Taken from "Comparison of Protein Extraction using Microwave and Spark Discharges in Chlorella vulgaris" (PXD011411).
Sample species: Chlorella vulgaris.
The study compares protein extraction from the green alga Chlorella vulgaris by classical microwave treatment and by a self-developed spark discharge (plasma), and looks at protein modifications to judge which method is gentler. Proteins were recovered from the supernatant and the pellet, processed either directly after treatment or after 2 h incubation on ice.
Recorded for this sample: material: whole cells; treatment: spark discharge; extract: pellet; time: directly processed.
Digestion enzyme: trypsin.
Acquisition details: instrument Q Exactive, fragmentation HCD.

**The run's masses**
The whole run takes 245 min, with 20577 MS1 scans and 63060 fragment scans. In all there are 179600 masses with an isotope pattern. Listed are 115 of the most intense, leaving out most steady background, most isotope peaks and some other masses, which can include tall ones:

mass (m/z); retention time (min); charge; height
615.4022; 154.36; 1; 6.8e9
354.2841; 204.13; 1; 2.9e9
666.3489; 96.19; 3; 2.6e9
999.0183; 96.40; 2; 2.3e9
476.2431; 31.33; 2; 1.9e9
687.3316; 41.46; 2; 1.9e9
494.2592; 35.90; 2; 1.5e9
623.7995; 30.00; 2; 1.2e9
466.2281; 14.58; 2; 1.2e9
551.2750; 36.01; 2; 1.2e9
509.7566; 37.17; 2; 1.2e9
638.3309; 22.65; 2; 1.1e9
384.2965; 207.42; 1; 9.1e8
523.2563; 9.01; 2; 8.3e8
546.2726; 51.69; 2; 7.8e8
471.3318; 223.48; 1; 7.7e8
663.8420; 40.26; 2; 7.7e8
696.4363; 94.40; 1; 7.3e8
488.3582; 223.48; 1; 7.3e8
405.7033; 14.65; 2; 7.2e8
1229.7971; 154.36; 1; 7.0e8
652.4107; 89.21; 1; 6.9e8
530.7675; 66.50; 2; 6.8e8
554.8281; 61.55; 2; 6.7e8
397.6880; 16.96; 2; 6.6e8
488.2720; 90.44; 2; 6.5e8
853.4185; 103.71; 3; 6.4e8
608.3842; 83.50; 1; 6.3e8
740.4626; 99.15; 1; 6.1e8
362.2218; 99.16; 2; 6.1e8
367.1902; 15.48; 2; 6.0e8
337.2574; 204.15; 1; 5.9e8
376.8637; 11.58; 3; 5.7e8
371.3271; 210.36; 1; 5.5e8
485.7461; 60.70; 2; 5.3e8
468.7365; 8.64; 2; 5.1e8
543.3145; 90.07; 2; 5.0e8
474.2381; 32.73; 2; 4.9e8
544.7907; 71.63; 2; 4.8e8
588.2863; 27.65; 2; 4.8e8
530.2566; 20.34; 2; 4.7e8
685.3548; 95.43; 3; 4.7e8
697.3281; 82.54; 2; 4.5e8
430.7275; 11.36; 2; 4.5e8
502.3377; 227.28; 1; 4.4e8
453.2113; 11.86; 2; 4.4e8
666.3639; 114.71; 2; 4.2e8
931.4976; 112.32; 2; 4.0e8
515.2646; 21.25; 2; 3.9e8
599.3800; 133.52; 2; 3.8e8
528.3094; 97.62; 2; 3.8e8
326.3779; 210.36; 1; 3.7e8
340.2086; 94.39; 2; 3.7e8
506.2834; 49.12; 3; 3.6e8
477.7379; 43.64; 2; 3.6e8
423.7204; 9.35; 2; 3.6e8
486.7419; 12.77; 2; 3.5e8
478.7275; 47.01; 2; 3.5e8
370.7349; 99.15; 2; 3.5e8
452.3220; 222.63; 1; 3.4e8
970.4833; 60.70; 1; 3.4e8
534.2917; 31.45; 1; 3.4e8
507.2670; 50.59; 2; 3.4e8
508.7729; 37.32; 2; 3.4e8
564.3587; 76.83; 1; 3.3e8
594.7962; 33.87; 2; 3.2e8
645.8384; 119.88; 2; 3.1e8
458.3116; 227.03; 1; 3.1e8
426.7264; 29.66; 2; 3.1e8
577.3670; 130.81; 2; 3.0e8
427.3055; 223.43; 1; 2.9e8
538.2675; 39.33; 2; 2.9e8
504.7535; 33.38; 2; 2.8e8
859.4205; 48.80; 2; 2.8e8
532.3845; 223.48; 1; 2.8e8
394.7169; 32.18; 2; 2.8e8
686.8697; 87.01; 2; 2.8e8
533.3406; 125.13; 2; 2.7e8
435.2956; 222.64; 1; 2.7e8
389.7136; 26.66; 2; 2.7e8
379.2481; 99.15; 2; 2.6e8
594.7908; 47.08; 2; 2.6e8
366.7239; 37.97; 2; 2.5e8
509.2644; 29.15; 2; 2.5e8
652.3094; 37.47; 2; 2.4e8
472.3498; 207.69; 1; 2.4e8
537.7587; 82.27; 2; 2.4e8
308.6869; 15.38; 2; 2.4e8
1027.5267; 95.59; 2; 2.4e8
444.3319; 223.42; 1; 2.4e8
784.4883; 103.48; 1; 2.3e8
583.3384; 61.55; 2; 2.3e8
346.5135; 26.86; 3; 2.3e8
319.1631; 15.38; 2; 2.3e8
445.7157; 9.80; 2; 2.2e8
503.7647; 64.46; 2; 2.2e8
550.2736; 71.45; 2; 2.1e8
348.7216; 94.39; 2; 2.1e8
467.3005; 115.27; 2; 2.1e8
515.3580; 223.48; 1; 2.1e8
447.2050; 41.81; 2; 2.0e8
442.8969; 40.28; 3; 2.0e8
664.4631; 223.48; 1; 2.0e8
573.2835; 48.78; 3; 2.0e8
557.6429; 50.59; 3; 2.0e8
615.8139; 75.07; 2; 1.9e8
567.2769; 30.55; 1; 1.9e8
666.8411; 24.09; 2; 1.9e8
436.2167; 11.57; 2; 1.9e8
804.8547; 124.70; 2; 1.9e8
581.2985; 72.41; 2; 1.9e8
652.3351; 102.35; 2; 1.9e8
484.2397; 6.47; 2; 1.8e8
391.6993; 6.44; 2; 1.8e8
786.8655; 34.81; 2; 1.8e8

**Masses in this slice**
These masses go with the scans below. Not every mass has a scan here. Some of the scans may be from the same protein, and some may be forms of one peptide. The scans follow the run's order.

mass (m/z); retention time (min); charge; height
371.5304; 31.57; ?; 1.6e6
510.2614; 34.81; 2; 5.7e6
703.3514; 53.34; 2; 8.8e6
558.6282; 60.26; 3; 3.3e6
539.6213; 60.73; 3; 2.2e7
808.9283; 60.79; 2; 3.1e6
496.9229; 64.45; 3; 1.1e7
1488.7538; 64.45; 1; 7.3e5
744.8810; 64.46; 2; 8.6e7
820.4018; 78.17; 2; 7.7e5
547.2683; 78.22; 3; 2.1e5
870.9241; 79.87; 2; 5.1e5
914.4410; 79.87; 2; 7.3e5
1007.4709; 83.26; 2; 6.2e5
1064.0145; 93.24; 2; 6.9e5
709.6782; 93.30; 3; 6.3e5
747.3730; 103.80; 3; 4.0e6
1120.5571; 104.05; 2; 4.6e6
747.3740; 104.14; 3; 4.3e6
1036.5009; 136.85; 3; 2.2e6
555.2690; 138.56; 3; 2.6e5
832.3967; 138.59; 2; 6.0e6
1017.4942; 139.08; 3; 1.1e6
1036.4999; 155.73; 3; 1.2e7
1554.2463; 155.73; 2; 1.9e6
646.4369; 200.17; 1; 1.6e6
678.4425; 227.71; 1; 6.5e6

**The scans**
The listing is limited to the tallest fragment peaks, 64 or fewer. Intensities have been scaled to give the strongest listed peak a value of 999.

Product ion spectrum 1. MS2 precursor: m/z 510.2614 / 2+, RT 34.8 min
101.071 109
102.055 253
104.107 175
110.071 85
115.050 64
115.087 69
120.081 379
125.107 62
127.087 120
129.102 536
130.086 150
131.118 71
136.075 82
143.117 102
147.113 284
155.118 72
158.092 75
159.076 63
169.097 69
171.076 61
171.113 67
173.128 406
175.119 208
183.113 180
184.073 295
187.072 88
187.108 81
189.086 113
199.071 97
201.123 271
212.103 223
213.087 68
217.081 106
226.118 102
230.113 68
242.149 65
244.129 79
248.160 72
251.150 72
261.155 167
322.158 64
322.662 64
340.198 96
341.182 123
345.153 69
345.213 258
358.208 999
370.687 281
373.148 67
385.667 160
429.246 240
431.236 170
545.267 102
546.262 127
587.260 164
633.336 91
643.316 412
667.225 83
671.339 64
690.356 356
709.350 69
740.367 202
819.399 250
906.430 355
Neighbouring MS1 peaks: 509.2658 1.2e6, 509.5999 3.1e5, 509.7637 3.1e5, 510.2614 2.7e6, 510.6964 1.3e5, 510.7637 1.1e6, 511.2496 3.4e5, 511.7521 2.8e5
Possible peptides:
#1 LSEGGFAPNK (99%)
Protein: PsbP C-terminal domain-containing protein (D9Q98_003781, A0A9D4YXG9)
Peak identities: 147.113 = y(1), 261.155 = y(2), 358.208 = y(3), 429.246 = y(4), 633.336 = y(6), 690.356 = y(7), 819.399 = y(8), 906.430 = y(9), 201.123 = b(2), 129.102 = y(1)-H2O, 130.086 = y(1)-NH3, 244.129 = y(2)-NH3, 340.198 = y(3)-H2O, 341.182 = y(3)-NH3, 183.113 = b(2)-H2O, 173.128 = a(2), 115.050 = GG internal, 159.076 = EG-CO internal, 169.097 = AP internal, 187.072 = EG internal, 189.086 = SE-CO internal, 199.071 = SE-H2O internal, 212.103 = PN internal, 217.081 = SE internal, 102.055 = imm E, 120.081 = imm F

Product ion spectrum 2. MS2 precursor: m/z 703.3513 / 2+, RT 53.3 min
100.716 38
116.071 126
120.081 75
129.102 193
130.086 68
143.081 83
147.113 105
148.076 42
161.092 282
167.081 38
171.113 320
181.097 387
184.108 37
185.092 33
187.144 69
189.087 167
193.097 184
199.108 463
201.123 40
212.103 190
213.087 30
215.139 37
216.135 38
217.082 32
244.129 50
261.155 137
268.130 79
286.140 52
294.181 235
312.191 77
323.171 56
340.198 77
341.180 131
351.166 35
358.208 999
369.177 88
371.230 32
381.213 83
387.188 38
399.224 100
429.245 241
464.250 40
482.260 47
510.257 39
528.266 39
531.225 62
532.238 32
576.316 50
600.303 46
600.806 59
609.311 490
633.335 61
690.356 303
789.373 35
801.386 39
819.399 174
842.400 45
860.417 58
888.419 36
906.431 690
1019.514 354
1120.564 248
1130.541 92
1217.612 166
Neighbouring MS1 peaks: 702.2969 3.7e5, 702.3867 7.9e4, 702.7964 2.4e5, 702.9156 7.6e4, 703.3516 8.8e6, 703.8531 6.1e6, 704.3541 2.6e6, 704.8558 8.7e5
Against scan 1, this peptide measures about 386.18 Da heavier. Recurring here: that scan's y(1), y(2), y(3), y(4), y(6), y(7), y(8) and y(9).
Possible peptides:
#1 TSPTLSEGGFAPNK (99%)
Protein: PsbP C-terminal domain-containing protein (D9Q98_003781, A0A9D4YXG9)
Peak identities: 147.113 = y(1), 261.155 = y(2), 358.208 = y(3), 429.245 = y(4), 576.316 = y(5), 633.335 = y(6), 690.356 = y(7), 819.399 = y(8), 906.431 = y(9), 1019.514 = y(10), 510.257 = y(10)(2+), 1120.564 = y(11), 1217.612 = y(12), 609.311 = y(12)(2+), 189.087 = b(2), 286.140 = b(3), 387.188 = b(4), 129.102 = y(1)-H2O, 130.086 = y(1)-NH3, 244.129 = y(2)-NH3, 340.198 = y(3)-H2O, 341.180 = y(3)-NH3, 801.386 = y(8)-H2O, 888.419 = y(9)-H2O, 600.303 = y(12)-H2O(2+), 268.130 = b(3)-H2O, 369.177 = b(4)-H2O, 482.260 = b(5)-H2O, 161.092 = a(2), 167.081 = SP-H2O internal, 171.113 = PT-CO internal, 181.097 = PT-H2O internal, 184.108 = PN-CO internal, 185.092 = SP internal, 187.144 = TL-CO internal, 199.108 = PT internal, 201.123 = LS internal, 212.103 = PN internal, 215.139 = TL internal, 217.082 = SE internal, 294.181 = PTL-H2O internal, 312.191 = PTL internal, 399.224 = SPTL internal, 528.266 = PTLSE internal, 120.081 = imm F, 600.806 = y(12)-H2O(2+) isotope

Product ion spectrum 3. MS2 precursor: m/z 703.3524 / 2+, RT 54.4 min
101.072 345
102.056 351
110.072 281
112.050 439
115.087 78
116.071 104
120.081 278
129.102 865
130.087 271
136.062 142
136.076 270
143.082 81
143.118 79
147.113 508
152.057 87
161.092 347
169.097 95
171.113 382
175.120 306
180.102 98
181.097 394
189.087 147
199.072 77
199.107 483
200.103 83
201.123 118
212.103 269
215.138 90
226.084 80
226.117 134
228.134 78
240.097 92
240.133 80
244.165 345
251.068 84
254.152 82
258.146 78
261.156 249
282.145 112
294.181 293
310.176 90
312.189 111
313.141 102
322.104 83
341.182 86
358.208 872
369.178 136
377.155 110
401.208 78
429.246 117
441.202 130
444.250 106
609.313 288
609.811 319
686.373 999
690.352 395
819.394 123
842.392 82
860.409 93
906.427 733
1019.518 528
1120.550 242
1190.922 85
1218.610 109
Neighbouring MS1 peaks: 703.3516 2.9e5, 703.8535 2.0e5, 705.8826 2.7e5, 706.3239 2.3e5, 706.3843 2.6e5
The same precursor as scan 2. The peaks in common include scan 2's y(3), y(4), y(7), y(8), y(9), y(10), y(11) and y(12)(2+).
Possible peptides:
#1 TSPTLSEGGFAPNK (99%)
Protein: PsbP C-terminal domain-containing protein (D9Q98_003781, A0A9D4YXG9)
Peak identities: 147.113 = y(1), 261.156 = y(2), 358.208 = y(3), 429.246 = y(4), 690.352 = y(7), 819.394 = y(8), 906.427 = y(9), 1019.518 = y(10), 1120.550 = y(11), 609.313 = y(12)(2+), 189.087 = b(2), 129.102 = y(1)-H2O, 130.087 = y(1)-NH3, 341.182 = y(3)-NH3, 369.178 = b(4)-H2O, 161.092 = a(2), 258.146 = a(3), 294.181 = PTL-H2O internal, 312.189 = PTL internal, 102.056 = imm E, 120.081 = imm F, 609.811 = y(12)(2+) isotope

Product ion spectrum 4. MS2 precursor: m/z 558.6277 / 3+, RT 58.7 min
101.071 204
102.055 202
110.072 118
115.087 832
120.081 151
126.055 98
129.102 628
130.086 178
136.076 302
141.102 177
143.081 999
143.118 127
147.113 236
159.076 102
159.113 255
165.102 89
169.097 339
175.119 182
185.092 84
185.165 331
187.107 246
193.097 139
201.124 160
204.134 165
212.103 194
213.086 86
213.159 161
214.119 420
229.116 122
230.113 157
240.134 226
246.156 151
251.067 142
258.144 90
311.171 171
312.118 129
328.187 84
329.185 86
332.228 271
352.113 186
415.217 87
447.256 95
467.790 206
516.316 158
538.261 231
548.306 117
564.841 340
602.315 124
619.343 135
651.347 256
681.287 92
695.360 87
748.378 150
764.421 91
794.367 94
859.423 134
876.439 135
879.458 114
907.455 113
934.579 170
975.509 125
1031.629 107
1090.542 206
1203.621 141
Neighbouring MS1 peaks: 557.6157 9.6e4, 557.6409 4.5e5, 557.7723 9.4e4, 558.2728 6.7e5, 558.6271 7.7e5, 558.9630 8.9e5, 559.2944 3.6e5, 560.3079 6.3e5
Possible peptides:
#1 AAAASVLDVQEATDK[Carbamidomethyl]K (70%)
Protein: PsbP C-terminal domain-containing protein (D9Q98_003781, A0A9D4YXG9), if the peptide is right
Peak identities: 147.113 = y(1), 332.228 = y(2), 447.256 = y(3), 548.306 = y(4), 619.343 = y(5), 748.378 = y(6), 876.439 = y(7), 975.509 = y(8), 1090.542 = y(9), 1203.621 = y(10), 602.315 = y(10)(2+), 695.360 = y(12)(2+), 143.081 = b(2), 214.119 = b(3), 129.102 = y(1)-H2O, 130.086 = y(1)-NH3, 859.423 = y(7)-NH3, 115.087 = a(2), 212.103 = AAS-H2O internal, 230.113 = AAS internal, 240.134 = ASV-H2O internal, 258.144 = ASV internal, 328.187 = VLD internal, 329.185 = AASV internal, 415.217 = SVLD internal, 101.071 = imm Q, 102.055 = imm E

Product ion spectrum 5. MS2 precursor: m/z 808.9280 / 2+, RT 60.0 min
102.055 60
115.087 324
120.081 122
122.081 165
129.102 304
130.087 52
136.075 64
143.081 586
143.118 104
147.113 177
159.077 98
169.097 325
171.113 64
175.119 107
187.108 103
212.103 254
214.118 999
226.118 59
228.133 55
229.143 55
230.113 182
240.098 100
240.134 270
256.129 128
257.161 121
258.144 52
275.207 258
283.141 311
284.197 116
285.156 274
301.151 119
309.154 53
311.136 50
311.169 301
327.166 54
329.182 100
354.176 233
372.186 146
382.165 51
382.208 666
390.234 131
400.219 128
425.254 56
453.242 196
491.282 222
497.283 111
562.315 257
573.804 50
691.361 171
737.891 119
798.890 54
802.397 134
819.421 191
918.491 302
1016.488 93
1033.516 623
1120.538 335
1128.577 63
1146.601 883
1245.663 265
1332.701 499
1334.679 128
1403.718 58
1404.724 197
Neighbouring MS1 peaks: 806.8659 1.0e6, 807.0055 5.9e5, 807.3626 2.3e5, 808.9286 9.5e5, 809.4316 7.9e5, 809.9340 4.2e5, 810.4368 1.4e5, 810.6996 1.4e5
Possible peptides:
#1 AAAASVLDVQEATDKK (99%)
Protein: PsbP C-terminal domain-containing protein (D9Q98_003781, A0A9D4YXG9)
Peak identities: 147.113 = y(1), 275.207 = y(2), 390.234 = y(3), 491.282 = y(4), 562.315 = y(5), 691.361 = y(6), 819.421 = y(7), 918.491 = y(8), 1033.516 = y(9), 1146.601 = y(10), 573.804 = y(10)(2+), 1245.663 = y(11), 1332.701 = y(12), 737.891 = y(14)(2+), 143.081 = b(2), 214.118 = b(3), 285.156 = b(4), 372.186 = b(5), 129.102 = y(1)-H2O, 130.087 = y(1)-NH3, 802.397 = y(7)-NH3, 1016.488 = y(9)-NH3, 354.176 = b(5)-H2O, 453.242 = b(6)-H2O, 115.087 = a(2), 257.161 = a(4), 159.077 = AS internal, 169.097 = SV-H2O internal, 187.108 = SV internal, 212.103 = AAS-H2O internal, 228.133 = VQ internal, 230.113 = AAS internal, 240.134 = ASV-H2O internal, 258.144 = ASV internal, 301.151 = AAAS internal, 329.182 = AASV internal, 102.055 = imm E

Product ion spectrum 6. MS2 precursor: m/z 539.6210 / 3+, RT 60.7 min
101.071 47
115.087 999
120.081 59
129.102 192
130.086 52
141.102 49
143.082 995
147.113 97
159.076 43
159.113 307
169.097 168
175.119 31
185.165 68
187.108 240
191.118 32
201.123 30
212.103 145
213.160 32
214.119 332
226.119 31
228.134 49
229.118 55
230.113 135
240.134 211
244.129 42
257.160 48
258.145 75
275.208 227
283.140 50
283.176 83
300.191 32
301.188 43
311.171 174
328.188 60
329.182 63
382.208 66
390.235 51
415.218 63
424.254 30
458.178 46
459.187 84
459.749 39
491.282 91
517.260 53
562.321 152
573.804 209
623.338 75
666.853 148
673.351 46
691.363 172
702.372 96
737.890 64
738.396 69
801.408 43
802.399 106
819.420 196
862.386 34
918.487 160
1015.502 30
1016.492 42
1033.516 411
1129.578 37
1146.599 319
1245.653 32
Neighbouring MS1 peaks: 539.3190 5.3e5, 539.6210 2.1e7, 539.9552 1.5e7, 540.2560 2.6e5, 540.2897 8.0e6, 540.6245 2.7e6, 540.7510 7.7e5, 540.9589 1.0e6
Same neutral mass as scan 5, at another charge. Shared peaks include that scan's y(5), y(6), y(7), y(8), y(9), y(10), y(10)(2+) and y(14)(2+).
Possible peptides:
#1 AAAASVLDVQEATDKK (99%)
Protein: PsbP C-terminal domain-containing protein (D9Q98_003781, A0A9D4YXG9)
Peak identities: 147.113 = y(1), 275.208 = y(2), 390.235 = y(3), 491.282 = y(4), 562.321 = y(5), 691.363 = y(6), 819.420 = y(7), 918.487 = y(8), 459.749 = y(8)(2+), 1033.516 = y(9), 517.260 = y(9)(2+), 1146.599 = y(10), 573.804 = y(10)(2+), 623.338 = y(11)(2+), 666.853 = y(12)(2+), 702.372 = y(13)(2+), 737.890 = y(14)(2+), 143.082 = b(2), 214.119 = b(3), 129.102 = y(1)-H2O, 130.086 = y(1)-NH3, 187.108 = y(3)-NH3(2+), 673.351 = y(6)-H2O, 801.408 = y(7)-H2O, 802.399 = y(7)-NH3, 1015.502 = y(9)-H2O, 1016.492 = y(9)-NH3, 1129.578 = y(10)-NH3, 115.087 = a(2), 159.076 = AS internal, 185.165 = VL-CO internal, 201.123 = LD-CO internal, 212.103 = AAS-H2O internal, 213.160 = VL internal, 228.134 = VQ internal, 229.118 = LD internal, 230.113 = AAS internal, 240.134 = ASV-H2O internal, 244.129 = DK internal, 258.145 = ASV internal, 300.191 = SVL internal, 328.188 = VLD internal, 329.182 = AASV internal, 415.218 = SVLD internal, 101.071 = imm Q, 738.396 = y(14)(2+) isotope

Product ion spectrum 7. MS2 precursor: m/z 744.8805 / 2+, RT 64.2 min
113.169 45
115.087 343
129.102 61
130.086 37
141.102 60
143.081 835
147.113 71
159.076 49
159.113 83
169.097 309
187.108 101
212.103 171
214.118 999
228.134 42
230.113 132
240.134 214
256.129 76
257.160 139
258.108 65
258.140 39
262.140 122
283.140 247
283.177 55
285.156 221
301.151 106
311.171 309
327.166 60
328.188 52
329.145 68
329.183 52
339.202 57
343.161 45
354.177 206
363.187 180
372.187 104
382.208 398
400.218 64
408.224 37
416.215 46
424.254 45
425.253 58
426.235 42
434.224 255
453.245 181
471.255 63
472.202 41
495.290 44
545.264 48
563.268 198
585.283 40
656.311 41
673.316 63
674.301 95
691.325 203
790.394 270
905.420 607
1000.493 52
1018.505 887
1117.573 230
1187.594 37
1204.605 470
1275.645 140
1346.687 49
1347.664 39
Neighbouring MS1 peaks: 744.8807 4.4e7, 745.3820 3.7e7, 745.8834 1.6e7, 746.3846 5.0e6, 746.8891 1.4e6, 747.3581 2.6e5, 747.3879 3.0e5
Against scan 6, the neutral mass is about 128.09 Da lighter. The peaks in common include that scan's b(2), b(3) and y(1). Shifted by that mass: that scan's y(3) to 262.140 (y(2) here), y(4) to 363.187 (y(3) here), y(5) to 434.224 (y(4) here), y(6) to 563.268 (y(5) here), y(7) to 691.325 (y(6) here).
Possible peptides:
#1 AAAASVLDVQEATDK (99%)
Protein: PsbP C-terminal domain-containing protein (D9Q98_003781, A0A9D4YXG9)
Peak identities: 147.113 = y(1), 262.140 = y(2), 363.187 = y(3), 434.224 = y(4), 563.268 = y(5), 691.325 = y(6), 790.394 = y(7), 905.420 = y(8), 1018.505 = y(9), 1117.573 = y(10), 1204.605 = y(11), 1275.645 = y(12), 1346.687 = y(13), 143.081 = b(2), 214.118 = b(3), 285.156 = b(4), 372.187 = b(5), 471.255 = b(6), 129.102 = y(1)-H2O, 130.086 = y(1)-NH3, 416.215 = y(4)-H2O, 673.316 = y(6)-H2O, 674.301 = y(6)-NH3, 1000.493 = y(9)-H2O, 354.177 = b(5)-H2O, 453.245 = b(6)-H2O, 115.087 = a(2), 257.160 = a(4), 159.076 = AS internal, 159.113 = SV-CO internal, 169.097 = SV-H2O internal, 187.108 = SV internal, 212.103 = AAS-H2O internal, 228.134 = VQ internal, 230.113 = AAS internal, 258.108 = QE internal, 301.151 = AAAS internal, 328.188 = VLD internal, 329.145 = QEA internal, 329.183 = AASV internal, 343.161 = DVQ internal, 472.202 = DVQE internal

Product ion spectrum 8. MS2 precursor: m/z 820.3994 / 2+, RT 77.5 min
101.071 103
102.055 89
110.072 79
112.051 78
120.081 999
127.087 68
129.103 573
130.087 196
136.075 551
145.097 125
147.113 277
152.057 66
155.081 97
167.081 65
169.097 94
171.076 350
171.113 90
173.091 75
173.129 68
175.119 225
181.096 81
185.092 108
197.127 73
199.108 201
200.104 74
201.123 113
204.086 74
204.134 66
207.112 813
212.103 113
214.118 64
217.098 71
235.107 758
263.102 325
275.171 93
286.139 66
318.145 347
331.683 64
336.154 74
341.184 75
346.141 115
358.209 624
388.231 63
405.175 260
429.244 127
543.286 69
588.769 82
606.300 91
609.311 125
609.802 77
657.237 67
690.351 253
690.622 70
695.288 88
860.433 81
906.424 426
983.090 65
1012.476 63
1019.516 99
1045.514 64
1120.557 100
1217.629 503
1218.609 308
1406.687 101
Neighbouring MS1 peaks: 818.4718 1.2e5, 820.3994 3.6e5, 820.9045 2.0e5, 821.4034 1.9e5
Relative to scan 3, this peptide measures about 234.09 Da heavier. Shared peaks include that scan's y(1), y(3), y(4), y(7), y(9), y(10), y(11) and y(12)(2+).
Possible peptides:
#1 SFTSPTLSEGGFAPNK (99%)
Protein: PsbP C-terminal domain-containing protein (D9Q98_003781, A0A9D4YXG9)
Peak identities: 147.113 = y(1), 358.209 = y(3), 429.244 = y(4), 690.351 = y(7), 906.424 = y(9), 1019.516 = y(10), 1120.557 = y(11), 1217.629 = y(12), 609.311 = y(12)(2+), 235.107 = b(2), 336.154 = b(3), 129.103 = y(1)-H2O, 130.087 = y(1)-NH3, 341.184 = y(3)-NH3, 217.098 = b(2)-H2O, 318.145 = b(3)-H2O, 405.175 = b(4)-H2O, 207.112 = a(2), 167.081 = SP-H2O internal, 169.097 = AP internal, 171.113 = PT-CO internal, 173.129 = LS-CO internal, 181.096 = PT-H2O internal, 185.092 = SP internal, 199.108 = PT internal, 201.123 = LS internal, 212.103 = PN internal, 286.139 = TSP internal, 102.055 = imm E, 120.081 = imm F

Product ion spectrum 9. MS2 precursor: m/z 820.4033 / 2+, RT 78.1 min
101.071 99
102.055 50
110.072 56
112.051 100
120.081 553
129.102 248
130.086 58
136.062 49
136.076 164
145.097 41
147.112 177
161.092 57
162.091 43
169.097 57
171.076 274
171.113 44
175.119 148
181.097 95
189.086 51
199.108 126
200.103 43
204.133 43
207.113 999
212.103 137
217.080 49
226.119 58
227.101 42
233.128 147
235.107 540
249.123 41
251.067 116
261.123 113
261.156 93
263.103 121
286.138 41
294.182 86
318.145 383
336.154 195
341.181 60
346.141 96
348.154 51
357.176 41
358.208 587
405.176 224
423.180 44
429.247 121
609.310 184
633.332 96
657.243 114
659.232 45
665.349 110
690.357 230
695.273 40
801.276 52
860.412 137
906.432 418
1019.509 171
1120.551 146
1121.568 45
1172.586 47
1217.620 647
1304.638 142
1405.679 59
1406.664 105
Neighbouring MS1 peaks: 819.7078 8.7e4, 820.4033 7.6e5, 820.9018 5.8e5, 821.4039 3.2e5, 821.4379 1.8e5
Same precursor as scan 8. Recurring here: that scan's y(3), y(4), y(7), y(9), y(10), y(11), y(12) and y(12)(2+).
Possible peptides:
#1 SFTSPTLSEGGFAPNK (99%)
Protein: PsbP C-terminal domain-containing protein (D9Q98_003781, A0A9D4YXG9)
Peak identities: 147.112 = y(1), 261.156 = y(2), 358.208 = y(3), 429.247 = y(4), 633.332 = y(6), 690.357 = y(7), 906.432 = y(9), 1019.509 = y(10), 1120.551 = y(11), 1217.620 = y(12), 609.310 = y(12)(2+), 1304.638 = y(13), 1405.679 = y(14), 235.107 = b(2), 336.154 = b(3), 423.180 = b(4), 129.102 = y(1)-H2O, 130.086 = y(1)-NH3, 341.181 = y(3)-NH3, 318.145 = b(3)-H2O, 405.176 = b(4)-H2O, 207.113 = a(2), 161.092 = TS-CO internal, 169.097 = AP internal, 171.076 = TS-H2O internal, 171.113 = PT-CO internal, 181.097 = PT-H2O internal, 189.086 = TS internal, 199.108 = PT internal, 212.103 = PN internal, 217.080 = SE internal, 249.123 = FT internal, 286.138 = TSP internal, 102.055 = imm E, 120.081 = imm F

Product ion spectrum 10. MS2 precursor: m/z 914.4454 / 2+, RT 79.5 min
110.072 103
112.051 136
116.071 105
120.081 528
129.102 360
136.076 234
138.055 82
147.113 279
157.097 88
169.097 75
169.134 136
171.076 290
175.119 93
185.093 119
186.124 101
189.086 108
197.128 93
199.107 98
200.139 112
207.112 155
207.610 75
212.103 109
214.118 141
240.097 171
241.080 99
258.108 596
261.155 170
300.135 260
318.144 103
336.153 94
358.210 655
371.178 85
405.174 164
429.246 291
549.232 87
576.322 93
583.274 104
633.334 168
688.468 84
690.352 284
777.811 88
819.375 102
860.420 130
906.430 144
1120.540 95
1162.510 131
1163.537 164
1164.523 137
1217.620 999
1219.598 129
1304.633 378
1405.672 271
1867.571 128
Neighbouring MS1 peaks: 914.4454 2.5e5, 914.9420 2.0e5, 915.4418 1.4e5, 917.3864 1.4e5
Compared with scan 9, this peptide measures about 188.08 Da heavier. Shared peaks include scan 9's y(3), y(4), y(6), y(7), y(9), y(12), y(13) and y(14).
Possible peptides:
#1 STSFTSPTLSEGGFAPNK (99%)
Protein: PsbP C-terminal domain-containing protein (D9Q98_003781, A0A9D4YXG9)
Peak identities: 147.113 = y(1), 261.155 = y(2), 358.210 = y(3), 429.246 = y(4), 576.322 = y(5), 633.334 = y(6), 690.352 = y(7), 906.430 = y(9), 1217.620 = y(12), 1304.633 = y(13), 1405.672 = y(14), 189.086 = b(2), 129.102 = y(1)-H2O, 171.076 = b(2)-H2O, 258.108 = b(3)-H2O, 405.174 = b(4)-H2O, 157.097 = SP-CO internal, 169.097 = AP internal, 185.093 = SP internal, 199.107 = PT internal, 212.103 = PN internal, 318.144 = TSF-H2O internal, 336.153 = TSF internal, 120.081 = imm F

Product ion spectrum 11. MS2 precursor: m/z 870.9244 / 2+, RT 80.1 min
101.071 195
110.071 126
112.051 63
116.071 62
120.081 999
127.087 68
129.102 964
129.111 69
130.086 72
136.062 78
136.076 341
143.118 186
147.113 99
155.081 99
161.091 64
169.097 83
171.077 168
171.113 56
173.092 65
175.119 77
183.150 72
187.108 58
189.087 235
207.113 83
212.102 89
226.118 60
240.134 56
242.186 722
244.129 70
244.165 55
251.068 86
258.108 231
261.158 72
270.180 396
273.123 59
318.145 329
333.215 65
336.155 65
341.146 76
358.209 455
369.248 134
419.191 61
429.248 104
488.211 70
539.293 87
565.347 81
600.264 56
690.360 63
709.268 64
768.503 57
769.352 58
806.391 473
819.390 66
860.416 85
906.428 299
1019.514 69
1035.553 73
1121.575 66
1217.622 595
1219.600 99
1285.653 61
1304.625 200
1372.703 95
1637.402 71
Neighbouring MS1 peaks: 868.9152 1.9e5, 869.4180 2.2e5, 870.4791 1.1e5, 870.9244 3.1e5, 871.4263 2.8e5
Compared with scan 10, the neutral mass is about 87.04 Da lighter. The two peak together, so the shorter may have broken off the longer in the ion source. The peaks in common include that scan's y(1), y(2), y(3), y(4), y(7), y(9), y(12) and y(13).
Possible peptides:
#1 TSFTSPTLSEGGFAPNK (99%)
Protein: PsbP C-terminal domain-containing protein (D9Q98_003781, A0A9D4YXG9)
Peak identities: 147.113 = y(1), 261.158 = y(2), 358.209 = y(3), 429.248 = y(4), 690.360 = y(7), 819.390 = y(8), 906.428 = y(9), 1019.514 = y(10), 1217.622 = y(12), 1304.625 = y(13), 189.087 = b(2), 336.155 = b(3), 129.102 = y(1)-H2O, 130.086 = y(1)-NH3, 244.129 = y(2)-NH3, 171.077 = b(2)-H2O, 318.145 = b(3)-H2O, 419.191 = b(4)-H2O, 161.091 = a(2), 120.081 = imm F

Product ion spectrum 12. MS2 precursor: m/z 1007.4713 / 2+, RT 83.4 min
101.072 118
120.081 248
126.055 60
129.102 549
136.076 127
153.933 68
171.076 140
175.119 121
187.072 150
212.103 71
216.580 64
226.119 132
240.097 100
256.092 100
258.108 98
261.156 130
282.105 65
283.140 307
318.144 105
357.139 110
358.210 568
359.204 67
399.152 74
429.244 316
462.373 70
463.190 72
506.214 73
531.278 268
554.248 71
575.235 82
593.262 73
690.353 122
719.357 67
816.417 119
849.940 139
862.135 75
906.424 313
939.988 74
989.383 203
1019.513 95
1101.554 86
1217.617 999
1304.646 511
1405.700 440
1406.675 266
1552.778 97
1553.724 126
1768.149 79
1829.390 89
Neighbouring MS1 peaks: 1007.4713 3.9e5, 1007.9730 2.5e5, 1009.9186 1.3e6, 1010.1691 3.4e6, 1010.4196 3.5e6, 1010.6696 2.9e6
Relative to scan 10, the neutral mass is about 186.05 Da heavier. Shared peaks include that scan's y(2), y(3), y(4), y(7), y(9), y(12), y(13) and y(14).
Possible peptides:
#1 GESTSFTSPTLSEGGFAPNK (99%)
Protein: PsbP C-terminal domain-containing protein (D9Q98_003781, A0A9D4YXG9)
Peak identities: 261.156 = y(2), 358.210 = y(3), 429.244 = y(4), 690.353 = y(7), 906.424 = y(9), 1019.513 = y(10), 1217.617 = y(12), 1304.646 = y(13), 1405.700 = y(14), 1552.778 = y(15), 187.072 = b(2), 129.102 = y(1)-H2O, 256.092 = b(3)-H2O, 357.139 = b(4)-H2O, 212.103 = PN internal, 283.140 = APN internal, 120.081 = imm F

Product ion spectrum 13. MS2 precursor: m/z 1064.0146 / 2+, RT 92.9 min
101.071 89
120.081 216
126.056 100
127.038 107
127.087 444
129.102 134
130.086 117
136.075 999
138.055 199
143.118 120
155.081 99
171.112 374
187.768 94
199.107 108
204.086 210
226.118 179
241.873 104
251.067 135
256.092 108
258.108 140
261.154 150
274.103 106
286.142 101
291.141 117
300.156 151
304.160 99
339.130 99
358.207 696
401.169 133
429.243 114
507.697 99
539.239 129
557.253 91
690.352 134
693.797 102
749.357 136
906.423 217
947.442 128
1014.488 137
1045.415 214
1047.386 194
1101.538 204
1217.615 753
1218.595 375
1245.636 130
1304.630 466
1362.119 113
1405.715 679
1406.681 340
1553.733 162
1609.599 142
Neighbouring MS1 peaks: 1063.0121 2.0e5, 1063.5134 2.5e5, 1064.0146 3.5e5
Against scan 12, the neutral mass is about 113.09 Da heavier. Shared peaks include that scan's y(2), y(3), y(4), y(7), y(9), y(12), y(13) and y(14). Moved by the same mass: scan 12's b(2) to 300.156 (b(3) here).
Possible peptides:
#1 LGESTSFTSPTLSEGGFAPNK (99%)
Protein: PsbP C-terminal domain-containing protein (D9Q98_003781, A0A9D4YXG9)
Peak identities: 261.154 = y(2), 358.207 = y(3), 429.243 = y(4), 690.352 = y(7), 906.423 = y(9), 1217.615 = y(12), 1304.630 = y(13), 1405.715 = y(14), 171.112 = b(2), 300.156 = b(3), 129.102 = y(1)-H2O, 130.086 = y(1)-NH3, 557.253 = b(6)-H2O, 143.118 = a(2), 256.092 = GES-H2O internal, 274.103 = GES internal, 120.081 = imm F

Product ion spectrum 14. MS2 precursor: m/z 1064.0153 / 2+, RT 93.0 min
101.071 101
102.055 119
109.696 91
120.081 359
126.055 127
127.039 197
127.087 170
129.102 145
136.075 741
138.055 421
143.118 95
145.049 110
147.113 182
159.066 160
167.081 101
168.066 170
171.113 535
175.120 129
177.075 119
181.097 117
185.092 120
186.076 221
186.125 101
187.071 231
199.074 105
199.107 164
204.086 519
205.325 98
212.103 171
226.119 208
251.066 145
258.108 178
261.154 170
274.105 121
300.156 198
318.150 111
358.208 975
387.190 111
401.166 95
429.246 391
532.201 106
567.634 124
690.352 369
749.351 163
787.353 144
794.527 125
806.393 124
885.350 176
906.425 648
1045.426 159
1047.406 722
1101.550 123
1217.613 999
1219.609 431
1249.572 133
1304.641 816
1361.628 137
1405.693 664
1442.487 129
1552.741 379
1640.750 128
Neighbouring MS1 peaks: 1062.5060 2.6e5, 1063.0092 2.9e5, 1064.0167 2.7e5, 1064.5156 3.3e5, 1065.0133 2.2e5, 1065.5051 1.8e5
Same precursor as scan 13 and at about the same time. Shared peaks include scan 13's y(2), y(3), y(4), y(7), y(9), y(12), y(13) and y(14).
Possible peptides:
#1 LGESTSFTSPTLSEGGFAPNK (99%)
Protein: PsbP C-terminal domain-containing protein (D9Q98_003781, A0A9D4YXG9)
Peak identities: 147.113 = y(1), 261.154 = y(2), 358.208 = y(3), 429.246 = y(4), 690.352 = y(7), 906.425 = y(9), 1217.613 = y(12), 1304.641 = y(13), 1405.693 = y(14), 1552.741 = y(15), 171.113 = b(2), 300.156 = b(3), 387.190 = b(4), 129.102 = y(1)-H2O, 143.118 = a(2), 167.081 = SP-H2O internal, 181.097 = PT-H2O internal, 185.092 = SP internal, 187.071 = GE internal, 199.107 = PT internal, 212.103 = PN internal, 274.105 = GES internal, 102.055 = imm E, 120.081 = imm F

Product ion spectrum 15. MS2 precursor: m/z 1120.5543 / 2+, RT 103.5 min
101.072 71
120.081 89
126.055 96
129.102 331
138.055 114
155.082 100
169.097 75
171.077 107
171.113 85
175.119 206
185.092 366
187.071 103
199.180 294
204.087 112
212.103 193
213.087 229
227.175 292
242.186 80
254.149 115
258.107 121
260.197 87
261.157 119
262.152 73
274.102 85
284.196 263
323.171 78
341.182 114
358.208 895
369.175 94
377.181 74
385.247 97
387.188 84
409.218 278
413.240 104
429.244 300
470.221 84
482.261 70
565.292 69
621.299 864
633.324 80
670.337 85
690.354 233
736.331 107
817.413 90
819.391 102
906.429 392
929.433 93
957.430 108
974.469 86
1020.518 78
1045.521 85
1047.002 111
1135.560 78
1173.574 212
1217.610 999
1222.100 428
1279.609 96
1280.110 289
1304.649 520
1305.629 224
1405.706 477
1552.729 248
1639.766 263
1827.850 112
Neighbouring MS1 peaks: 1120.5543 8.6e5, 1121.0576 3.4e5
Relative to scan 14, the neutral mass is about 113.08 Da heavier. Recurring here: scan 14's y(2), y(3), y(4), y(7), y(9), y(12), y(13) and y(14). Moved by the same mass: scan 14's b(2) to 284.196 (b(3) here), b(3) to 413.240 (b(4) here).
Possible peptides:
#1 LLGESTSFTSPTLSEGGFAPNK (99%)
Protein: PsbP C-terminal domain-containing protein (D9Q98_003781, A0A9D4YXG9)
Peak identities: 261.157 = y(2), 358.208 = y(3), 429.244 = y(4), 633.324 = y(6), 690.354 = y(7), 819.391 = y(8), 906.429 = y(9), 1217.610 = y(12), 1304.649 = y(13), 1405.706 = y(14), 1639.766 = y(16), 1827.850 = y(18), 227.175 = b(2), 284.196 = b(3), 413.240 = b(4), 129.102 = y(1)-H2O, 341.182 = y(3)-NH3, 482.261 = b(5)-H2O, 670.337 = b(7)-H2O, 817.413 = b(8)-H2O, 199.180 = a(2), 169.097 = AP internal, 171.113 = LG internal, 185.092 = SP internal, 187.071 = GE internal, 212.103 = PN internal, 274.102 = GES internal, 387.188 = LGES internal, 120.081 = imm F

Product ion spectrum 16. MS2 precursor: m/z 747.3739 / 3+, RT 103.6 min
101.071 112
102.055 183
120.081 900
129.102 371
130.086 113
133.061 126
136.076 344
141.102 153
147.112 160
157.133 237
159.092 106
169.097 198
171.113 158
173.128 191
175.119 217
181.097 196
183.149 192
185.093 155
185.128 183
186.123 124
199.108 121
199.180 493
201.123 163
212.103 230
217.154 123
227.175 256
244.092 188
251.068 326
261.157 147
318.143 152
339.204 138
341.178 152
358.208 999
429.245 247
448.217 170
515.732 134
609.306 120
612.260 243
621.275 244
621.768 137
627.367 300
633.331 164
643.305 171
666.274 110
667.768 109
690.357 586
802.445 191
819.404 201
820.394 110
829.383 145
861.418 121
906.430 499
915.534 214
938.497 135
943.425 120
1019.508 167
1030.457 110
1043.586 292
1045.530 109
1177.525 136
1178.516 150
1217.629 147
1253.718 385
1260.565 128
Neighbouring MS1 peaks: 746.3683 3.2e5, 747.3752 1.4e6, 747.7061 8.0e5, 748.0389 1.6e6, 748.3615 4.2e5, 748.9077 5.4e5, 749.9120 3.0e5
The same neutral mass as scan 15, at another charge and at about the same time. Recurring here: that scan's y(2), y(3), y(4), y(6), y(7), y(8), y(9) and y(12).
Possible peptides:
#1 LLGESTSFTSPTLSEGGFAPNK (99%)
Protein: PsbP C-terminal domain-containing protein (D9Q98_003781, A0A9D4YXG9)
Peak identities: 147.112 = y(1), 261.157 = y(2), 358.208 = y(3), 429.245 = y(4), 633.331 = y(6), 690.357 = y(7), 819.404 = y(8), 906.430 = y(9), 1019.508 = y(10), 1217.629 = y(12), 609.306 = y(12)(2+), 820.394 = y(16)(2+), 227.175 = b(2), 129.102 = y(1)-H2O, 130.086 = y(1)-NH3, 341.178 = y(3)-NH3, 199.180 = a(2), 244.092 = EGG internal, 102.055 = imm E, 120.081 = imm F

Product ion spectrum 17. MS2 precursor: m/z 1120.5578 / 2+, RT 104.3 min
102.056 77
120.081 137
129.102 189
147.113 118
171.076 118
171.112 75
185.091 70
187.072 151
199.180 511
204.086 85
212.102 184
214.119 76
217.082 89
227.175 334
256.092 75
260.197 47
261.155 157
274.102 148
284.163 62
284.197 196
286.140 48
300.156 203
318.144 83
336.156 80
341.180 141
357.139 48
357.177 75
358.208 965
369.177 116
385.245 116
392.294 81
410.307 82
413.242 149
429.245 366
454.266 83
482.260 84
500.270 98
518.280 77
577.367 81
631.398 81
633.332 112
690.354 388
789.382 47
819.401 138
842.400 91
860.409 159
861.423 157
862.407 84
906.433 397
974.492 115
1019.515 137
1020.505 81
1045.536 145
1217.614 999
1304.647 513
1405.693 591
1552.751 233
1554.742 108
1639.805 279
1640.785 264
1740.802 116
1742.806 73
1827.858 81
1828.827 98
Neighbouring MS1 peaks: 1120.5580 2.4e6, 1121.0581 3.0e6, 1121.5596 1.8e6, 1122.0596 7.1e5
Same neutral mass as scan 16, at another charge. Recurring here: scan 16's y(3), y(4), y(6), y(7), y(8), y(9), y(10) and y(12).
Possible peptides:
#1 LLGESTSFTSPTLSEGGFAPNK (99%)
Protein: PsbP C-terminal domain-containing protein (D9Q98_003781, A0A9D4YXG9)
Peak identities: 147.113 = y(1), 261.155 = y(2), 358.208 = y(3), 429.245 = y(4), 633.332 = y(6), 690.354 = y(7), 819.401 = y(8), 906.433 = y(9), 1019.515 = y(10), 1217.614 = y(12), 1304.647 = y(13), 1405.693 = y(14), 1552.751 = y(15), 1639.805 = y(16), 1827.858 = y(18), 227.175 = b(2), 284.197 = b(3), 413.242 = b(4), 500.270 = b(5), 129.102 = y(1)-H2O, 341.180 = y(3)-NH3, 862.407 = y(17)-NH3(2+), 482.260 = b(5)-H2O, 199.180 = a(2), 385.245 = a(4), 171.112 = LG internal, 185.091 = SP internal, 187.072 = GE internal, 212.102 = PN internal, 217.082 = ES internal, 256.092 = GES-H2O internal, 274.102 = GES internal, 286.140 = TSP internal, 300.156 = LGE internal, 318.144 = TSF-H2O internal, 336.156 = TSF internal, 102.056 = imm E, 120.081 = imm F

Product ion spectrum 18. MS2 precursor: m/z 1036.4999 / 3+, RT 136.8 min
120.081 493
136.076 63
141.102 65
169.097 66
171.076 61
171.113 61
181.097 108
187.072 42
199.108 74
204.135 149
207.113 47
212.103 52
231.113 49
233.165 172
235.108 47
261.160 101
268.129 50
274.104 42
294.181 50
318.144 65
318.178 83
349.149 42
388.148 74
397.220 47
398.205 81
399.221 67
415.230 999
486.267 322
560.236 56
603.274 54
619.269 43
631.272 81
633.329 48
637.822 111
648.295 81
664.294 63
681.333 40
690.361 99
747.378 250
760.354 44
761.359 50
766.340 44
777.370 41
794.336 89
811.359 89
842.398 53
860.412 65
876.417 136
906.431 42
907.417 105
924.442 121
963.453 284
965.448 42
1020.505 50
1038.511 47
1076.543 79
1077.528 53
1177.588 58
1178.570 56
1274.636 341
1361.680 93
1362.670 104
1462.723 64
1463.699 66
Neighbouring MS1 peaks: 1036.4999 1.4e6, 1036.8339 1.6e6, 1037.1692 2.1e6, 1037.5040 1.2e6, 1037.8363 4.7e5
Possible peptides: not identified

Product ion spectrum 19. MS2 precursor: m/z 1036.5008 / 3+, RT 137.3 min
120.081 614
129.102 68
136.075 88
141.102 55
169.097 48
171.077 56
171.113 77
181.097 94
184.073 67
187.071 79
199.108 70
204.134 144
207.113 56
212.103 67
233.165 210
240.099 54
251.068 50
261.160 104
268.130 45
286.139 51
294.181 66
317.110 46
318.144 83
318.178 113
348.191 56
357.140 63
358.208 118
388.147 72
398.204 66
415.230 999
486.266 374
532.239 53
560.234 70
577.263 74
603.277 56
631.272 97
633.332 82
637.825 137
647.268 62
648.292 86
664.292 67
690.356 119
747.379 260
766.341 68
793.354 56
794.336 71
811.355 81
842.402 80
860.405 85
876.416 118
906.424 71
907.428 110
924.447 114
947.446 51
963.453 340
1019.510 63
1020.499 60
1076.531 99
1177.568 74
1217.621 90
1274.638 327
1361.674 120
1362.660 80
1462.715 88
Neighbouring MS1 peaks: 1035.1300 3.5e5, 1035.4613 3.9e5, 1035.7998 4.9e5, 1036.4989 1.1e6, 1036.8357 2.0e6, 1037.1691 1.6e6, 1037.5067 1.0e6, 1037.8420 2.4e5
Possible peptides: none found

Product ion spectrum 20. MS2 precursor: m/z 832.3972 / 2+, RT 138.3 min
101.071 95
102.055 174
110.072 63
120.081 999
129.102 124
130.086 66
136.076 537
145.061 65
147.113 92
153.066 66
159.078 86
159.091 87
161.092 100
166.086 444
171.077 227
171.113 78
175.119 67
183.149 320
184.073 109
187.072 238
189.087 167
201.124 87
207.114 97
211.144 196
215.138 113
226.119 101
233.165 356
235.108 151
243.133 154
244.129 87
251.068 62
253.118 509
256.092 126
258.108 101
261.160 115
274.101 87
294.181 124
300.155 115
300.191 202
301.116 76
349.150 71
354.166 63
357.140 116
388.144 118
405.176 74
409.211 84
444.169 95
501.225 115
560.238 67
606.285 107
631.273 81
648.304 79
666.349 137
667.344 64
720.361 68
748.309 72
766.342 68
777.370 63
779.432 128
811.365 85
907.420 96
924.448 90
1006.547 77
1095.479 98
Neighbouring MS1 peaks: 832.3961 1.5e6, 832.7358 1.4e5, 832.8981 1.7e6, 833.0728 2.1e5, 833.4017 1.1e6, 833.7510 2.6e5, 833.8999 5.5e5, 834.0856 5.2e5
Possible peptides:
#1 FLSDNAYLLGESTSF (99%)
Protein: PsbP C-terminal domain-containing protein (D9Q98_003781, A0A9D4YXG9)
Peak identities: 166.086 = y(1), 253.118 = y(2), 354.166 = y(3), 261.160 = b(2), 648.304 = b(6), 811.365 = b(7), 924.448 = b(8), 235.108 = y(2)-H2O, 560.238 = b(5)-NH3, 631.273 = b(6)-NH3, 907.420 = b(8)-NH3, 233.165 = a(2), 159.078 = GE-CO internal, 161.092 = ST-CO internal, 171.077 = ST-H2O internal, 171.113 = LG internal, 187.072 = GE internal, 189.087 = ST internal, 201.124 = LS internal, 256.092 = GES-H2O internal, 274.101 = GES internal, 300.155 = LGE internal, 301.116 = DNA internal, 349.150 = NAY internal, 388.144 = SDNA internal, 102.055 = imm E, 120.081 = imm F, 136.076 = imm Y

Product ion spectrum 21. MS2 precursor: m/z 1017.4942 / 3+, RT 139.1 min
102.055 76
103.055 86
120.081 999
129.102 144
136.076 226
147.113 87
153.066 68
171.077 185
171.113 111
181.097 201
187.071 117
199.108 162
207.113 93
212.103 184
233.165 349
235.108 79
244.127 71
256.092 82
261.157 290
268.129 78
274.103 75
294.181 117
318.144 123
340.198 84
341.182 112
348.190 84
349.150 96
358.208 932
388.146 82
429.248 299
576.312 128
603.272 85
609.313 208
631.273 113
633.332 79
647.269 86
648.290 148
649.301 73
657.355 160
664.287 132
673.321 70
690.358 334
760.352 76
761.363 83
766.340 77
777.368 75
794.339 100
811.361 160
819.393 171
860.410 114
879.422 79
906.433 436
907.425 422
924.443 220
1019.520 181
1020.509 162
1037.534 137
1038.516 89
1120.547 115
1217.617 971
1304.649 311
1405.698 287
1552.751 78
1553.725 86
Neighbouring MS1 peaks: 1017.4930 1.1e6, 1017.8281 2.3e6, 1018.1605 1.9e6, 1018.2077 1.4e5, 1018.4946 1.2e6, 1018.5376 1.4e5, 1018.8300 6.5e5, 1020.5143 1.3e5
Relative to scan 17, the neutral mass is about 810.36 Da heavier. Recurring here: that scan's y(7), y(8), y(9), y(10), y(12), y(13), y(14) and y(15). Shifted by that mass: scan 17's b(2) to 1037.534 (b(9) here).
Possible peptides:
#1 FLSDNAYLLGESTSFTSPTLSEGGFAPNK (99%)
Protein: PsbP C-terminal domain-containing protein (D9Q98_003781, A0A9D4YXG9)
Peak identities: 147.113 = y(1), 358.208 = y(3), 429.248 = y(4), 576.312 = y(5), 633.332 = y(6), 690.358 = y(7), 819.393 = y(8), 906.433 = y(9), 1019.520 = y(10), 1120.547 = y(11), 1217.617 = y(12), 609.313 = y(12)(2+), 1304.649 = y(13), 1405.698 = y(14), 1552.751 = y(15), 261.157 = b(2), 348.190 = b(3), 648.290 = b(6), 811.361 = b(7), 924.443 = b(8), 1037.534 = b(9), 129.102 = y(1)-H2O, 244.127 = y(2)-NH3, 340.198 = y(3)-H2O, 341.182 = y(3)-NH3, 673.321 = y(7)-NH3, 631.273 = b(6)-NH3, 794.339 = b(7)-NH3, 907.425 = b(8)-NH3, 1020.509 = b(9)-NH3, 233.165 = a(2), 171.113 = LG internal, 181.097 = PT-H2O internal, 187.071 = GE internal, 199.108 = PT internal, 207.113 = AY-CO internal, 212.103 = PN internal, 235.108 = AY internal, 256.092 = GES-H2O internal, 274.103 = GES internal, 349.150 = NAY internal, 388.146 = SDNA internal, 102.055 = imm E, 120.081 = imm F, 136.076 = imm Y

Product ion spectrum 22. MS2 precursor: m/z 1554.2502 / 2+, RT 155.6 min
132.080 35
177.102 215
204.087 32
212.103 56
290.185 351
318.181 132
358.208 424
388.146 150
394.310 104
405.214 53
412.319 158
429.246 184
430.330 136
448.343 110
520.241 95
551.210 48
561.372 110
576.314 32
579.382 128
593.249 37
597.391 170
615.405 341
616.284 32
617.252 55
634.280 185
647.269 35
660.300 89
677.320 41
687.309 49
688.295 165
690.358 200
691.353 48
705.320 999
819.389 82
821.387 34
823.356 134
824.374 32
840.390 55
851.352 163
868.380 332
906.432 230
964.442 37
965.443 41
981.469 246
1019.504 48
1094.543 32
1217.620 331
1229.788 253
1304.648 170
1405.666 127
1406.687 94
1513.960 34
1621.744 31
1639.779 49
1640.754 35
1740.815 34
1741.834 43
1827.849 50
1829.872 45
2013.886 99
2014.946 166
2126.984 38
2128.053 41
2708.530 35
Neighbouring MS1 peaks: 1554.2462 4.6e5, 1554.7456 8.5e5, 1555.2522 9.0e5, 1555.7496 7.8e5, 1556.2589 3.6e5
Against scan 21, this peptide measures about 57.03 Da heavier. Shared peaks include that scan's y(4), y(5), y(7), y(8), y(9), y(10), y(12) and y(13). Shifted by that mass: scan 21's b(2) to 318.181, b(3) to 405.214, b(6) to 705.320, b(7) to 868.380, b(8) to 981.469.
Possible peptides:
#1 [Carbamidomethyl]-FLSDNAYLLGESTSFTSPTLSEGGFAPNK (70%)
Protein: PsbP C-terminal domain-containing protein (D9Q98_003781, A0A9D4YXG9), if the peptide is right
Peak identities: 358.208 = y(3), 429.246 = y(4), 576.314 = y(5), 690.358 = y(7), 819.389 = y(8), 906.432 = y(9), 1019.504 = y(10), 1217.620 = y(12), 1304.648 = y(13), 1639.779 = y(16), 1740.815 = y(17), 1827.849 = y(18), 318.181 = b(2), 405.214 = b(3), 520.241 = b(4), 634.280 = b(5), 705.320 = b(6), 868.380 = b(7), 981.469 = b(8), 1094.543 = b(9), 616.284 = b(5)-H2O, 617.252 = b(5)-NH3, 687.309 = b(6)-H2O, 688.295 = b(6)-NH3, 851.352 = b(7)-NH3, 964.442 = b(8)-NH3, 177.102 = a(1), 290.185 = a(2), 677.320 = a(6), 840.390 = a(7), 212.103 = PN internal, 388.146 = SDNA internal, 965.443 = b(8)-NH3 isotope

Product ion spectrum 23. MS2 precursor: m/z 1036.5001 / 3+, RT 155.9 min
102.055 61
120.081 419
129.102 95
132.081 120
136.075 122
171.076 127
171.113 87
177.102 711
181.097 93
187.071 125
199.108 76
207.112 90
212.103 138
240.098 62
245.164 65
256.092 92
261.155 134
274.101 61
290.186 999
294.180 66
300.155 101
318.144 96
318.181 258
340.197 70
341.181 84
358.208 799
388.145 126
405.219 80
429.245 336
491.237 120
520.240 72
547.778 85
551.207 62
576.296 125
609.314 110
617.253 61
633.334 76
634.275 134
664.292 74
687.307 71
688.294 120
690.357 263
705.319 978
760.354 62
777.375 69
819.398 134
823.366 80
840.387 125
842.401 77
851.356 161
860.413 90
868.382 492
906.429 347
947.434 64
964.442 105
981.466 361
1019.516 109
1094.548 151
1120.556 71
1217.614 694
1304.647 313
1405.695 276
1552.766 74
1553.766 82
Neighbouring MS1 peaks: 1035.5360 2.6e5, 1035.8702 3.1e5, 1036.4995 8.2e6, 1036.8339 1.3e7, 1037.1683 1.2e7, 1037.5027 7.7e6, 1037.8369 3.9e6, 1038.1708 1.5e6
Relative to scan 21, the neutral mass is about 57.02 Da heavier. Recurring here: scan 21's y(9), y(10), y(11), y(12), y(12)(2+), y(13), y(14) and y(15). Moved by the same mass: scan 21's b(2) to 318.181, b(6) to 705.319, b(7) to 868.382, b(8) to 981.466, b(9) to 1094.548.
Possible peptides:
#1 [Carbamidomethyl]-FLSDNAYLLGESTSFTSPTLSEGGFAPNK (55%)
Protein: PsbP C-terminal domain-containing protein (D9Q98_003781, A0A9D4YXG9), if the peptide is right
Peak identities: 261.155 = y(2), 358.208 = y(3), 429.245 = y(4), 633.334 = y(6), 690.357 = y(7), 819.398 = y(8), 906.429 = y(9), 1019.516 = y(10), 1120.556 = y(11), 1217.614 = y(12), 609.314 = y(12)(2+), 1304.647 = y(13), 1405.695 = y(14), 1552.766 = y(15), 318.181 = b(2), 520.240 = b(4), 705.319 = b(6), 868.382 = b(7), 981.466 = b(8), 1094.548 = b(9), 129.102 = y(1)-H2O, 340.197 = y(3)-H2O, 341.181 = y(3)-NH3, 617.253 = b(5)-NH3, 687.307 = b(6)-H2O, 688.294 = b(6)-NH3, 851.356 = b(7)-NH3, 964.442 = b(8)-NH3, 177.102 = a(1), 290.186 = a(2), 840.387 = a(7), 171.113 = LG internal, 181.097 = PT-H2O internal, 187.071 = GE internal, 199.108 = PT internal, 212.103 = PN internal, 256.092 = GES-H2O internal, 274.101 = GES internal, 300.155 = LGE internal, 388.145 = SDNA internal, 102.055 = imm E, 120.081 = imm F, 136.075 = imm Y, 1553.766 = y(15) isotope

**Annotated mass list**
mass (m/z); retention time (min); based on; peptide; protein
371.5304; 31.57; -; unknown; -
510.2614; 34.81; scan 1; LSEGGFAPNK; PsbP C-terminal domain-containing protein (A0A9D4YXG9)
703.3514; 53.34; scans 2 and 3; TSPTLSEGGFAPNK; PsbP C-terminal domain-containing protein (A0A9D4YXG9)
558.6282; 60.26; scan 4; AAAASVLDVQEATDK[Carbamidomethyl]K (uncertain); PsbP C-terminal domain-containing protein (A0A9D4YXG9), if the peptide is right
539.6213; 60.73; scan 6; AAAASVLDVQEATDKK; PsbP C-terminal domain-containing protein (A0A9D4YXG9)
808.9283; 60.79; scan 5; AAAASVLDVQEATDKK; PsbP C-terminal domain-containing protein (A0A9D4YXG9)
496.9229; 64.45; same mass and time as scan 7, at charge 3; AAAASVLDVQEATDK; PsbP C-terminal domain-containing protein (A0A9D4YXG9)
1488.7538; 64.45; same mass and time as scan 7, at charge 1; AAAASVLDVQEATDK; PsbP C-terminal domain-containing protein (A0A9D4YXG9)
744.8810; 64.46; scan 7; AAAASVLDVQEATDK; PsbP C-terminal domain-containing protein (A0A9D4YXG9)
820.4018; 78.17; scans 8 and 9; SFTSPTLSEGGFAPNK; PsbP C-terminal domain-containing protein (A0A9D4YXG9)
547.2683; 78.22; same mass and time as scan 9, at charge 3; SFTSPTLSEGGFAPNK; PsbP C-terminal domain-containing protein (A0A9D4YXG9)
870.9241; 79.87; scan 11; TSFTSPTLSEGGFAPNK; PsbP C-terminal domain-containing protein (A0A9D4YXG9)
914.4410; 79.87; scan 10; STSFTSPTLSEGGFAPNK; PsbP C-terminal domain-containing protein (A0A9D4YXG9)
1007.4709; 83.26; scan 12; GESTSFTSPTLSEGGFAPNK; PsbP C-terminal domain-containing protein (A0A9D4YXG9)
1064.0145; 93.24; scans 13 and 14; LGESTSFTSPTLSEGGFAPNK; PsbP C-terminal domain-containing protein (A0A9D4YXG9)
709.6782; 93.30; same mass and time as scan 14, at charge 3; LGESTSFTSPTLSEGGFAPNK; PsbP C-terminal domain-containing protein (A0A9D4YXG9)
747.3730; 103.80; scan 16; LLGESTSFTSPTLSEGGFAPNK; PsbP C-terminal domain-containing protein (A0A9D4YXG9)
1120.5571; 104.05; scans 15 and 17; LLGESTSFTSPTLSEGGFAPNK; PsbP C-terminal domain-containing protein (A0A9D4YXG9)
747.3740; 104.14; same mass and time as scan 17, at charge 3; LLGESTSFTSPTLSEGGFAPNK; PsbP C-terminal domain-containing protein (A0A9D4YXG9)
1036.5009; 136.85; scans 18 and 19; unknown; -
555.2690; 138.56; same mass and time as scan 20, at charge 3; FLSDNAYLLGESTSF; PsbP C-terminal domain-containing protein (A0A9D4YXG9)
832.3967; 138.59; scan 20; FLSDNAYLLGESTSF; PsbP C-terminal domain-containing protein (A0A9D4YXG9)
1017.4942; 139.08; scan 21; FLSDNAYLLGESTSFTSPTLSEGGFAPNK; PsbP C-terminal domain-containing protein (A0A9D4YXG9)
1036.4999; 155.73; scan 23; [Carbamidomethyl]-FLSDNAYLLGESTSFTSPTLSEGGFAPNK (uncertain); PsbP C-terminal domain-containing protein (A0A9D4YXG9), if the peptide is right
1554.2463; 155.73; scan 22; [Carbamidomethyl]-FLSDNAYLLGESTSFTSPTLSEGGFAPNK (uncertain); PsbP C-terminal domain-containing protein (A0A9D4YXG9), if the peptide is right
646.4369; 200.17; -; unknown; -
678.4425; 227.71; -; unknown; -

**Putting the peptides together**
- Scans 1, 2, 3, 5, 6, 7, 8, 9, 10, 11, 12, 13, 14, 15, 16, 17, 20 and 21: 12 peptides of PsbP C-terminal domain-containing protein (D9Q98_003781, A0A9D4YXG9). These scans cover residues 141-185 of its 249 residues. Scans 4, 22 and 23 may belong here too.